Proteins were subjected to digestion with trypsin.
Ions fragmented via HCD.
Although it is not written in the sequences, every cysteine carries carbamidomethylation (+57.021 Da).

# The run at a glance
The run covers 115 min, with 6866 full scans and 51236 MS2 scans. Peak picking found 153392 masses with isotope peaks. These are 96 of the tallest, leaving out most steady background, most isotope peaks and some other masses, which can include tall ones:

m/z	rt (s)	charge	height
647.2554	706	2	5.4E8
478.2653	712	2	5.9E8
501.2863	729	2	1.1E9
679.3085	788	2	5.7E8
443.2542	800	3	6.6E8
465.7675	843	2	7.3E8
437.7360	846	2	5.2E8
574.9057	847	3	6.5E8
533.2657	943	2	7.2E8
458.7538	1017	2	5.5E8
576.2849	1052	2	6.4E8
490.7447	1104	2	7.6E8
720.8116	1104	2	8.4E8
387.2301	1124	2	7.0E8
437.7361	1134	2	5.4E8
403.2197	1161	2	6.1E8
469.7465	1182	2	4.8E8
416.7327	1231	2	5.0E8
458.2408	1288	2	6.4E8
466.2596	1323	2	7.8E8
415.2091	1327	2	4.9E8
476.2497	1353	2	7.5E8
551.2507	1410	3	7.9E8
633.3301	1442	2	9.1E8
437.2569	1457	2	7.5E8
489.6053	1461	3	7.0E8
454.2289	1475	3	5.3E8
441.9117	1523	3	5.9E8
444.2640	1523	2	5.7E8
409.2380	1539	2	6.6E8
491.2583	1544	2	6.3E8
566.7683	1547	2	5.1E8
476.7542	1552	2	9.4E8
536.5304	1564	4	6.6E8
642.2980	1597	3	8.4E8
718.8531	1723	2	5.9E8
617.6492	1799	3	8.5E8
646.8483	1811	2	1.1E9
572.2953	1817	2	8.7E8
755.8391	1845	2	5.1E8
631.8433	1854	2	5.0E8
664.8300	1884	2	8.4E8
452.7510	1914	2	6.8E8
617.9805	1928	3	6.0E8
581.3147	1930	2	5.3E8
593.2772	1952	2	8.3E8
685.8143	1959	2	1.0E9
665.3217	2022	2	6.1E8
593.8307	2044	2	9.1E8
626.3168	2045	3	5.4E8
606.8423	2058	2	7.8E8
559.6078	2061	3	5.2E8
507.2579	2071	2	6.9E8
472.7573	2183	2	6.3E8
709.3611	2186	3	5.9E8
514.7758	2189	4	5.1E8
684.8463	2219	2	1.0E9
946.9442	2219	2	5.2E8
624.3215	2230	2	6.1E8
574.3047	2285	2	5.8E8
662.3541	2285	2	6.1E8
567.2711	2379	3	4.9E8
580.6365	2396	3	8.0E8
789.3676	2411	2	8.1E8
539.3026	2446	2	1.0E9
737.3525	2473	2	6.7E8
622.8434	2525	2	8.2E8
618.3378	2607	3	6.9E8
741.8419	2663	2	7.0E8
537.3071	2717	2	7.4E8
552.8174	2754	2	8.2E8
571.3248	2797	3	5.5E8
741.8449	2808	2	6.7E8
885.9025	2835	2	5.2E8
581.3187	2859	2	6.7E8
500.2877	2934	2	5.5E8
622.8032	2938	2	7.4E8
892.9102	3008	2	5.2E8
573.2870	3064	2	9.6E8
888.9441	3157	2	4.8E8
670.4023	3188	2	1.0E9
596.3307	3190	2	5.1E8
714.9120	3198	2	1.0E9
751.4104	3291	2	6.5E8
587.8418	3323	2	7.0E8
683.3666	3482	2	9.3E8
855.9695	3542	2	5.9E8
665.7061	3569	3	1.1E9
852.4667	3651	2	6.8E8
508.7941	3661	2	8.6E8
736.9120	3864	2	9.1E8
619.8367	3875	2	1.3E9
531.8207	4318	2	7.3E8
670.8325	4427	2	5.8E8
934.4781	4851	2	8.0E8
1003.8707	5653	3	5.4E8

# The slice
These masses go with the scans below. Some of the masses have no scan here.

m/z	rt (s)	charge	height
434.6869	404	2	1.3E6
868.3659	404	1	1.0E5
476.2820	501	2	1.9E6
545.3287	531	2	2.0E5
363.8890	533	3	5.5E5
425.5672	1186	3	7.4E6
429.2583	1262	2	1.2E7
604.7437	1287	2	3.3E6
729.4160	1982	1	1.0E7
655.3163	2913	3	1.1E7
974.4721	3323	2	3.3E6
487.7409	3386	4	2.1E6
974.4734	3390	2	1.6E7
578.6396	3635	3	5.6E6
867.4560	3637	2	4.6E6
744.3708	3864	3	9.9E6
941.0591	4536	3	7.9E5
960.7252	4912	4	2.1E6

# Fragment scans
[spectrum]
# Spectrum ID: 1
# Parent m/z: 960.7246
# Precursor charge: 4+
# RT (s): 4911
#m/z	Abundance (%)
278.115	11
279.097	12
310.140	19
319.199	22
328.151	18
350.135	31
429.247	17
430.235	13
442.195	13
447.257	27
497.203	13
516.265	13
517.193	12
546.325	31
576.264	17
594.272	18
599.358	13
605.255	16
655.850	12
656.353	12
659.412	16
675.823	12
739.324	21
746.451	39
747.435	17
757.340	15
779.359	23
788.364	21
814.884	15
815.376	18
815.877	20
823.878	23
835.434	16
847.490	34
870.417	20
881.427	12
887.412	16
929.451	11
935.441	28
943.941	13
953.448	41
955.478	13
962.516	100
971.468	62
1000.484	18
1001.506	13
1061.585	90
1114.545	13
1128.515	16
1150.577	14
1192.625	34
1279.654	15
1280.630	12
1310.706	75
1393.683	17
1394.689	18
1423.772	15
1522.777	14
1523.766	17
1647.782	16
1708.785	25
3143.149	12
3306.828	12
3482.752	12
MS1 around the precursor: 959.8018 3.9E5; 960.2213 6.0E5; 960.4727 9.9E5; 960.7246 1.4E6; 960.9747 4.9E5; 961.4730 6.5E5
Call: EPHMVYLTPETNYAIGSIIGEENSMVDTSLVQTAK selected as M+2 [95%]
Peaks accounted for: int(NY) (278.115) | int(TPE-H2O) (310.140) | y3 (319.199) | int(TPE) (328.151) | y4-H2O (429.247) | y4-NH3 (430.235) | int(PETN) (442.195) | y4 (447.257) | y5 (546.325) | b5-H2O (576.264) | b5 (594.272) | int(PETNY) (605.255) | y6 (659.412) | b6-H2O (739.324) | y7 (746.451) | b6 (757.340) | b13-H2O++ (779.359) | b13++ (788.364) | b14-H2O++ (814.884) | b14-NH3++ (815.376) | b14-NH3++ 13C (815.877) | b14++ (823.878) | y8 (847.490) | b7 (870.417) | b17-NH3++ (943.941) | b8-H2O (953.448) | y9 (962.516) | b8 (971.468) | b18-NH3++ (1000.484) | y10 (1061.585) | y11 (1192.625) | y12 (1279.654) | y13 (1393.683) | y13 13C (1394.689) | y16 (1708.785)

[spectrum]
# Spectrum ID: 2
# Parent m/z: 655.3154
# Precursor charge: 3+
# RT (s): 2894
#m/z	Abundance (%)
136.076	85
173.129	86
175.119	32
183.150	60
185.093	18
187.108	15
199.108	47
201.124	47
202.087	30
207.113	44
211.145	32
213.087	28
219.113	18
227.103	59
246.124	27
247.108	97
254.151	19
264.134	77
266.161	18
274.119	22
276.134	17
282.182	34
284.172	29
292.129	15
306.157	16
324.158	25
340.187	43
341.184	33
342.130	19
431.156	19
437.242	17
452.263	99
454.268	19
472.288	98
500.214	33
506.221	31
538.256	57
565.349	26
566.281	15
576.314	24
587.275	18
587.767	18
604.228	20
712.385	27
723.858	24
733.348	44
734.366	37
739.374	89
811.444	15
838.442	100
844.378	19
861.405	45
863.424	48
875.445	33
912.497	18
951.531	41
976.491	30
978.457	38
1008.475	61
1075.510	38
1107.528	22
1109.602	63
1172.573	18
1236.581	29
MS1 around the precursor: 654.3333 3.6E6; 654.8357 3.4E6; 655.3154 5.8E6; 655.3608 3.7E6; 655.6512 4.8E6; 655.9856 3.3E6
Call: QYPEPIEMTYM(+15.99)LPAHK [99%]
Peaks accounted for: immonium Y (136.076) | a2 (264.134) | y2-H2O (266.161) | b2-H2O (274.119) | int(LPA) (282.182) | y2 (284.172) | b2 (292.129) | int(PAH) (306.157) | int(PEP) (324.158) | int(EPI) (340.187) | int(PEPI) (437.242) | y4 (452.263) | b4-H2O (500.214) | y5 (565.349) | int(PEPIE) (566.281) | y6 (712.385) | y12++ (723.858) | y7-CH4SO (811.444) | y7 (875.445) | y8-CH4SO (912.497) | y8 (976.491) | y9 (1107.528) | y10-CH4SO (1172.573) | y10 (1236.581)
Probably co-isolated: SLGTIVYNTVSR [z=2] - y1 (175.119) | b2 (201.124) | y5 (576.314) | y6 (739.374) | y7 (838.442) | y8 (951.531) | y10 (1109.602)

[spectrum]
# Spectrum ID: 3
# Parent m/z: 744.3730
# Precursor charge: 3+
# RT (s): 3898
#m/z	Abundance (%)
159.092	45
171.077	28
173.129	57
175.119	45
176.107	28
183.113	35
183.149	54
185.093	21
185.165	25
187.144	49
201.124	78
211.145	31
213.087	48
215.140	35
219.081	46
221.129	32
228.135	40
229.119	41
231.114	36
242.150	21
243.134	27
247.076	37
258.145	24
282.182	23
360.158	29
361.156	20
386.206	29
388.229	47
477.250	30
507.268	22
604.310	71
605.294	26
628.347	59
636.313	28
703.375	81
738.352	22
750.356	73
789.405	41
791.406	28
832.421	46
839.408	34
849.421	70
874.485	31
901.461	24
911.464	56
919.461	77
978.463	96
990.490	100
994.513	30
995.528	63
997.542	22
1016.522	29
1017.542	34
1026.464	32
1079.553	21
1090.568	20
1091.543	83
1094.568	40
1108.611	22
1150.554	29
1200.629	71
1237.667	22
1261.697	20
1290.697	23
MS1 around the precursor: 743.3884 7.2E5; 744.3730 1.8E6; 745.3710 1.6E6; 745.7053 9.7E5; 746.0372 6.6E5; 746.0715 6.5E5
Call: FIVHIDGEPAPDVTWSFNGK selected as M+2 [60%]
Peaks accounted for: immonium W (159.092) | y6 (738.352) | y7 (839.408) | b8 (911.464) | b10 (1079.553) | y10 (1150.554)

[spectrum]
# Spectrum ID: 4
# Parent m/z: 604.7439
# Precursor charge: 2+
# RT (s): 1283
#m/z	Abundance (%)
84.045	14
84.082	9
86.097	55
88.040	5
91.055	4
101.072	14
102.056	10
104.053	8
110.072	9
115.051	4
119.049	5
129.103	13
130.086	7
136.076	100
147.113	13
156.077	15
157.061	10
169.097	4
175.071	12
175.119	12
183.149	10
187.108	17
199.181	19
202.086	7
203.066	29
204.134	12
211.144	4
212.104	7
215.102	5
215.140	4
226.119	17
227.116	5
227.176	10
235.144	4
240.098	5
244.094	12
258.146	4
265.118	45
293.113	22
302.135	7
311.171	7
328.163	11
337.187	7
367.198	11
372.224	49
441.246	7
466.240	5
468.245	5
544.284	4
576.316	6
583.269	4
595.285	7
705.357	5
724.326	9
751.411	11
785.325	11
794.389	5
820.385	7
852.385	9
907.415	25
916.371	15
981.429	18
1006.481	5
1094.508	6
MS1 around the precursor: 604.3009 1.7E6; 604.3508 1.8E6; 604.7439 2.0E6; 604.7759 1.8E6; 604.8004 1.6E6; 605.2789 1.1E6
Call: YEMSDDTYGK [99%]
Peaks accounted for: immonium E-H2O (84.045) | immonium K-NH3 (84.082) | immonium D (88.040) | immonium E (102.056) | immonium M (104.053) | y1-H2O (129.103) | y1-NH3 (130.086) | immonium Y (136.076) | y1 (147.113) | y2-NH3 (187.108) | y2 (204.134) | a2 (265.118) | b2 (293.113) | y3 (367.198) | y4 (468.245) | y5 (583.269) | y7 (785.325) | y8 (916.371)
Probably co-isolated: SDVSDEGFPQK [z=2] - b2 (203.066) | b3 (302.135) | y3 (372.224) | y5 (576.316) | y6 (705.357) | y7 (820.385) | y8 (907.415) | y9 (1006.481)

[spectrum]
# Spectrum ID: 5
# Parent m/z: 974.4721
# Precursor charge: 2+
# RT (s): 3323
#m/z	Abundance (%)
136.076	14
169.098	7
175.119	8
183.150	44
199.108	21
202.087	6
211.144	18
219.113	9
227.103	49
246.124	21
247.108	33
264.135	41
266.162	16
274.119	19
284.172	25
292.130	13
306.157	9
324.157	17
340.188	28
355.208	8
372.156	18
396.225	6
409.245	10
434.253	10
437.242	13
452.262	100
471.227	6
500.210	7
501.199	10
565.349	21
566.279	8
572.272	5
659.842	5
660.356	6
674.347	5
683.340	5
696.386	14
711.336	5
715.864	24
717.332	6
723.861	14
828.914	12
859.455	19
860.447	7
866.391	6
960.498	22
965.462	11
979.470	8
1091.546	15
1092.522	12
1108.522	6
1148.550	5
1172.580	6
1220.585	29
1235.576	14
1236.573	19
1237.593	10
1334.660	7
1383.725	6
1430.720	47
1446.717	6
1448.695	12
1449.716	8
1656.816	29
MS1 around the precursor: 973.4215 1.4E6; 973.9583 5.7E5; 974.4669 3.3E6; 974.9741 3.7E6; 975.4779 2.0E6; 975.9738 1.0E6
Relative to scan 2, the neutral mass is about 15.99 Da lighter. The peaks in common include scan 2's b2, y2, y4 and y5. Moved by the same mass: scan 2's y6 to 696.386, y7 to 859.455, y8 to 960.498, y9 to 1091.546, y10 to 1220.585.
Call: QYPEPIEMTYMLPAHK [99%]
Peaks accounted for: immonium Y (136.076) | int(PA) (169.098) | int(PI-CO) (183.150) | int(PE-CO) (199.108) | int(PI) (211.144) | int(PE) (227.103) | a2 (264.135) | y2-H2O (266.162) | b2-H2O (274.119) | y2 (284.172) | b2 (292.130) | int(PAH) (306.157) | int(PEP) (324.157) | int(EPI) (340.188) | y3 (355.208) | b3-NH3 (372.156) | y4-H2O (434.253) | int(PEPI) (437.242) | y4 (452.262) | int(PIEM) (471.227) | b4-H2O (500.210) | b4-NH3 (501.199) | y5 (565.349) | int(PEPIE) (566.279) | int(PIEMT) (572.272) | y6 (696.386) | b6-NH3 (711.336) | y12++ (715.864) | y14++ (828.914) | y7 (859.455) | y8 (960.498) | precursor-H2O++ (965.462) | y9 (1091.546) | y10 (1220.585) | y12 (1430.720) | y14 (1656.816)

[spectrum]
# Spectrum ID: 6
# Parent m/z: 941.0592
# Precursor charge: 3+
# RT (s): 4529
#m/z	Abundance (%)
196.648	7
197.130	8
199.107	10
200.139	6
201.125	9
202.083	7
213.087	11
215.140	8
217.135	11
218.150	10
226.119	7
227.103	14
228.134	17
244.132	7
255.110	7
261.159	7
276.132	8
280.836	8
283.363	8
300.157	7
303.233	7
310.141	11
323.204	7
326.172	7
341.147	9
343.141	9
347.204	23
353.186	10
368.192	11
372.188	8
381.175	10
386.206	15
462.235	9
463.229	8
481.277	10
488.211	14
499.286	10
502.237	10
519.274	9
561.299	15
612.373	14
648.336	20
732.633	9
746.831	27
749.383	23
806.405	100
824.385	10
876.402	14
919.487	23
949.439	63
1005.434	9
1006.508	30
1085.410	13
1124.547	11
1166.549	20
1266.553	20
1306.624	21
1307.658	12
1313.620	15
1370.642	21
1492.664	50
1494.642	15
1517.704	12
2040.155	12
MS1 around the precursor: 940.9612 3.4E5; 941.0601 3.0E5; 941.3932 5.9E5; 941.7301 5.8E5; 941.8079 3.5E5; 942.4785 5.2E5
Call: NSTCYSAWDPFPENFEEELDENK [90%]
Peaks accounted for: b2 (202.083) | y2-NH3 (244.132) | y2 (261.159) | y3-H2O (372.188) | y4-NH3 (488.211) | y12++ (746.831) | y7 (876.402) | y8 (1005.434) | b9 (1085.410) | y10 (1266.553) | y12 (1492.664)
Probably co-isolated: LNASLIQVSPPDAFGFCSLGTSVDTAR [z=3] - b2 (228.134) | y3 (347.204) | b4 (386.206) | y4 (462.235) | y5 (561.299) | b6 (612.373) | y6 (648.336) | y7 (749.383) | y8 (806.405) | y9 (919.487) | y11 (1166.549) | y12 (1313.620) | y13 (1370.642)

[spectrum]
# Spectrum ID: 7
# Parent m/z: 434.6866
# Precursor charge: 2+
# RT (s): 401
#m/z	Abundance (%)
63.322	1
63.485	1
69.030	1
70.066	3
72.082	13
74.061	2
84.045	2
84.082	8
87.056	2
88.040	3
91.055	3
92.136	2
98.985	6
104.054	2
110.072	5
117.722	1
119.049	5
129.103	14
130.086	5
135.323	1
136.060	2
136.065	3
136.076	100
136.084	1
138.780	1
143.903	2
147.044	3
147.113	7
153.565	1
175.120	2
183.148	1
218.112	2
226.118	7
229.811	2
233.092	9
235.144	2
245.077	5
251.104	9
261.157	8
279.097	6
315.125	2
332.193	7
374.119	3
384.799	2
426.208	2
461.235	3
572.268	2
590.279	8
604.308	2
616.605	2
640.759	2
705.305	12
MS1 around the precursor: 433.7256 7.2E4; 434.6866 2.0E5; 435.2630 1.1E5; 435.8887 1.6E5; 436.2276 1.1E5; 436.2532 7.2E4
Call: YDEEANK [90%]
Peaks accounted for: immonium E-H2O (84.045) | immonium K-NH3 (84.082) | immonium N (87.056) | immonium D (88.040) | y1-H2O (129.103) | y1-NH3 (130.086) | immonium Y (136.076) | y1 (147.113) | int(DE) (245.077) | a2 (251.104) | y2 (261.157) | b2 (279.097) | y3 (332.193) | int(DEE) (374.119) | y4 (461.235) | y5-H2O (572.268) | y5 (590.279) | y6 (705.305)

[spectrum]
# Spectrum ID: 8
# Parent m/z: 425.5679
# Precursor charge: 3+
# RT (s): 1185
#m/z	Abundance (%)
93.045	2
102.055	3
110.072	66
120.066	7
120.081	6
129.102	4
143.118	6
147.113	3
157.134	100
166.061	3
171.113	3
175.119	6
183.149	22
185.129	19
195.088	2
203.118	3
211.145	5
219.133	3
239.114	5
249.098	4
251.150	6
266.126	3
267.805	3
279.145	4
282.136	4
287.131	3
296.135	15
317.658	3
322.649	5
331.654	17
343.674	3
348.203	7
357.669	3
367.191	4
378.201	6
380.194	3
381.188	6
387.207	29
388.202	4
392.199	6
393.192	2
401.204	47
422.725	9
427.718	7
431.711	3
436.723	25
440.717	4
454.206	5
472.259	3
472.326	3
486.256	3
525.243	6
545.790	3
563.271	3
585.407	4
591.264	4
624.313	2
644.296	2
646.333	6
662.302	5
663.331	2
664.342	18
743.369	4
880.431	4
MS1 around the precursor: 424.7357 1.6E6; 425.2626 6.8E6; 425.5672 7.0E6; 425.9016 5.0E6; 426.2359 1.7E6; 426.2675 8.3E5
Call: ALPIHTSAGHAVT [55%]
Peaks accounted for: y1-H2O (102.055) | immonium H (110.072) | y1 (120.066) | a2 (157.134) | b2 (185.129) | y2 (219.133) | int(AGH) (266.126) | int(PIH) (348.203) | y9-H2O++ (431.711) | y9++ (440.717) | y11++ (545.790) | y7-H2O (624.313) | y8 (743.369) | y9 (880.431)

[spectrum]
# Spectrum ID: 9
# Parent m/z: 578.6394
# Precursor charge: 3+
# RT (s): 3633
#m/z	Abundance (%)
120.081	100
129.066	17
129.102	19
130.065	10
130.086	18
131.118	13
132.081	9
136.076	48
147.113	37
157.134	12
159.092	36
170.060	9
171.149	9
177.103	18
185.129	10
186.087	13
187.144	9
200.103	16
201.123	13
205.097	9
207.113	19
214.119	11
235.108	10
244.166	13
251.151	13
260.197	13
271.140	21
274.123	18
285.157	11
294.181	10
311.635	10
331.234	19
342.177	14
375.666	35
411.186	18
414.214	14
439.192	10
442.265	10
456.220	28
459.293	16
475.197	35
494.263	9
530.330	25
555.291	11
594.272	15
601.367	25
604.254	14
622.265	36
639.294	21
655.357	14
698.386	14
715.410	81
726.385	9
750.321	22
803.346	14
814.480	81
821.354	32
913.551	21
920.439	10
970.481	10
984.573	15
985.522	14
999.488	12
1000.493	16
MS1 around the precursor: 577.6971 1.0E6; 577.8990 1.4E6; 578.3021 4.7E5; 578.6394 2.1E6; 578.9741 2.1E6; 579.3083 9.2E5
Call: LCGSGFQAVVNAAQAIK [99%]
Peaks accounted for: immonium F (120.081) | y1-H2O (129.102) | y1-NH3 (130.086) | y1 (147.113) | int(AI-CO) (157.134) | int(GF-CO) (177.103) | int(AI) (185.129) | int(NA) (186.087) | int(QA) (200.103) | int(GF) (205.097) | int(VN) (214.119) | y2 (260.197) | int(AAQ) (271.140) | b2 (274.123) | int(VNA) (285.157) | y3 (331.234) | int(AAQA) (342.177) | y4-NH3 (442.265) | y4 (459.293) | b5 (475.197) | y5 (530.330) | a6 (594.272) | y6 (601.367) | b6-H2O (604.254) | b6 (622.265) | y7-NH3 (698.386) | y7 (715.410) | b7 (750.321) | b8-H2O (803.346) | y8 (814.480) | b8 (821.354) | y9 (913.551)

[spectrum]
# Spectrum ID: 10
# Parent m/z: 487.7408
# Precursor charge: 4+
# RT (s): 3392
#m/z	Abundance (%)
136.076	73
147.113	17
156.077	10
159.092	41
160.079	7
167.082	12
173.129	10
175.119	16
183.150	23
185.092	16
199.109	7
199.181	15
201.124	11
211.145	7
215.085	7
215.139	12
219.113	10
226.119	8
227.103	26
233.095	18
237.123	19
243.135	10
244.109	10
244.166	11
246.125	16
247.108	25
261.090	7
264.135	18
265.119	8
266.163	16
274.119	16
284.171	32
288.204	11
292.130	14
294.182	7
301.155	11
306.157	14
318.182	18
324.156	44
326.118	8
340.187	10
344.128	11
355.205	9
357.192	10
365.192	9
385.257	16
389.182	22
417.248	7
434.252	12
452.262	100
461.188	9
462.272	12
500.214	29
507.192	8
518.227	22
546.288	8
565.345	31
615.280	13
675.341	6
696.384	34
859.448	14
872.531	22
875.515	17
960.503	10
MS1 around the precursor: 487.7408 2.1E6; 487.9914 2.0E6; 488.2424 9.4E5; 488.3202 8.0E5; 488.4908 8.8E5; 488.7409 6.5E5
Same neutral mass as scan 5, at another charge. Recurring here: scan 5's b2, y2, y3, y4, y5, y6, y7 and y8.
Call: QYPEPIEMTYMLPAHK [99%]
Peaks accounted for: immonium Y (136.076) | y1 (147.113) | int(PI-CO) (183.150) | int(PE-CO) (199.109) | int(PI) (211.145) | int(MT-H2O) (215.085) | int(IE-CO) (215.139) | int(PE) (227.103) | int(MT) (233.095) | int(TY-CO) (237.123) | int(IE) (243.135) | int(TY-H2O) (247.108) | int(EM) (261.090) | a2 (264.135) | int(TY) (265.119) | y2-H2O (266.163) | b2-H2O (274.119) | y2 (284.171) | b2 (292.130) | int(PAH) (306.157) | int(PEP) (324.156) | y6-NH3++ (340.187) | y3 (355.205) | b3 (389.182) | y4-H2O (434.252) | y4 (452.262) | b4-H2O (500.214) | b4 (518.227) | y5 (565.345) | b5 (615.280) | y6 (696.384) | y7 (859.448) | y8 (960.503)

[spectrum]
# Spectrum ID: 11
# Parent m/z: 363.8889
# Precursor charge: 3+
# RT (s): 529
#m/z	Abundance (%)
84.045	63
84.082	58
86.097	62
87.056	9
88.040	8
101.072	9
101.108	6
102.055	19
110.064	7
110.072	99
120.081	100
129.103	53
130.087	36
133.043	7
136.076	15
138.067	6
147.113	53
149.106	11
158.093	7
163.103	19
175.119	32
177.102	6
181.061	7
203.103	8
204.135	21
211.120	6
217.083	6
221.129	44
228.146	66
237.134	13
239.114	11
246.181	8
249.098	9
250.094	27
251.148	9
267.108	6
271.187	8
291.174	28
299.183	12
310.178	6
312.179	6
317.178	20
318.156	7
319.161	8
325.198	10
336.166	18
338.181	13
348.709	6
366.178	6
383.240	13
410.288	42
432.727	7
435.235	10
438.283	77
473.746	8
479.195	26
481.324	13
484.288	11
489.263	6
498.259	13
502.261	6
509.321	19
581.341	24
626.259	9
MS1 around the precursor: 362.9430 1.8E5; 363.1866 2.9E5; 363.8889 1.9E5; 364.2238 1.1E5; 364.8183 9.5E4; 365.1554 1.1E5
Call: RAPLAPTHVK [99%]
Peaks accounted for: immonium K-NH3 (84.082) | immonium L/I (86.097) | immonium K (101.108) | immonium H (110.072) | y1-H2O (129.103) | y1-NH3 (130.087) | y1 (147.113) | b3++ (163.103) | b2-NH3 (211.120) | b2 (228.146) | y2 (246.181) | y5++ (291.174) | int(PTH-H2O) (318.156) | b3 (325.198) | int(PTH) (336.166) | int(THV) (338.181) | y3 (383.240) | a4 (410.288) | int(PTHV) (435.235) | b4 (438.283) | a5 (481.324) | y4 (484.288) | b5 (509.321) | y5 (581.341)

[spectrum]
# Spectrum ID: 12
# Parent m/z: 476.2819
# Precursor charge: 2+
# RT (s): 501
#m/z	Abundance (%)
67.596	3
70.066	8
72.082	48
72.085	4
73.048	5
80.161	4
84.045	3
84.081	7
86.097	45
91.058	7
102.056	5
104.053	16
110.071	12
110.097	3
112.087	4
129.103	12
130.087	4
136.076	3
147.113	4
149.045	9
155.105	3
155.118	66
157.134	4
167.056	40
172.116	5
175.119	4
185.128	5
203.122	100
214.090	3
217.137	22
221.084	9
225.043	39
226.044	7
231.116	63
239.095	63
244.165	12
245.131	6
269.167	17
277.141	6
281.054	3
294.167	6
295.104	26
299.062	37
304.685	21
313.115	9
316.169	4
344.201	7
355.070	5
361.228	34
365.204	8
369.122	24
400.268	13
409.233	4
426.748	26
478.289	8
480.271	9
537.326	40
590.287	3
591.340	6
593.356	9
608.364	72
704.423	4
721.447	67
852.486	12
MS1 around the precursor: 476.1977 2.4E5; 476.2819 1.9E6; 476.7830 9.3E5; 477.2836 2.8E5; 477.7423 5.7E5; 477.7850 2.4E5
Call: VMIAHRPK [99%]
Peaks accounted for: immonium P (70.066) | immonium V (72.082) | immonium K-NH3 (84.081) | immonium L/I (86.097) | immonium M (104.053) | immonium H (110.071) | immonium R-NH3 (112.087) | y1-H2O (129.103) | y1-NH3 (130.087) | y1 (147.113) | int(IA-CO) (157.134) | int(IA) (185.128) | a2 (203.122) | int(MI-CO) (217.137) | b2 (231.116) | y2 (244.165) | int(MI) (245.131) | y4++ (269.167) | int(HR) (294.167) | y5++ (304.685) | int(MIA) (316.169) | b3 (344.201) | y6++ (361.228) | int(AHR) (365.204) | y3 (400.268) | y7++ (426.748) | int(IAHR) (478.289) | y4 (537.326) | y5-NH3 (591.340) | y5 (608.364) | y6-NH3 (704.423) | y6 (721.447) | y7 (852.486)

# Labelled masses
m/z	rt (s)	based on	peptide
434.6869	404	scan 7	YDEEANK
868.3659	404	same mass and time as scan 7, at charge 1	YDEEANK
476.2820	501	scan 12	VMIAHRPK
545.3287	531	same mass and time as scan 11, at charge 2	RAPLAPTHVK
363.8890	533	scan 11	RAPLAPTHVK
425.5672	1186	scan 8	ALPIHTSAGHAVT (uncertain)
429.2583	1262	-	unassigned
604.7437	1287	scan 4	YEMSDDTYGK
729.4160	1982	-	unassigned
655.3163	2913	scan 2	QYPEPIEMTYM(+15.99)LPAHK
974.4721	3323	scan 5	QYPEPIEMTYMLPAHK
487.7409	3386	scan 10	QYPEPIEMTYMLPAHK
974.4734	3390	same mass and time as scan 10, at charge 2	QYPEPIEMTYMLPAHK
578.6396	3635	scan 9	LCGSGFQAVVNAAQAIK
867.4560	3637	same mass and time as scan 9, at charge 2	LCGSGFQAVVNAAQAIK
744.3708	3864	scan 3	FIVHIDGEPAPDVTWSFNGK selected as M+2 (uncertain)
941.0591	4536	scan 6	NSTCYSAWDPFPENFEEELDENK
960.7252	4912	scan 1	EPHMVYLTPETNYAIGSIIGEENSMVDTSLVQTAK selected as M+2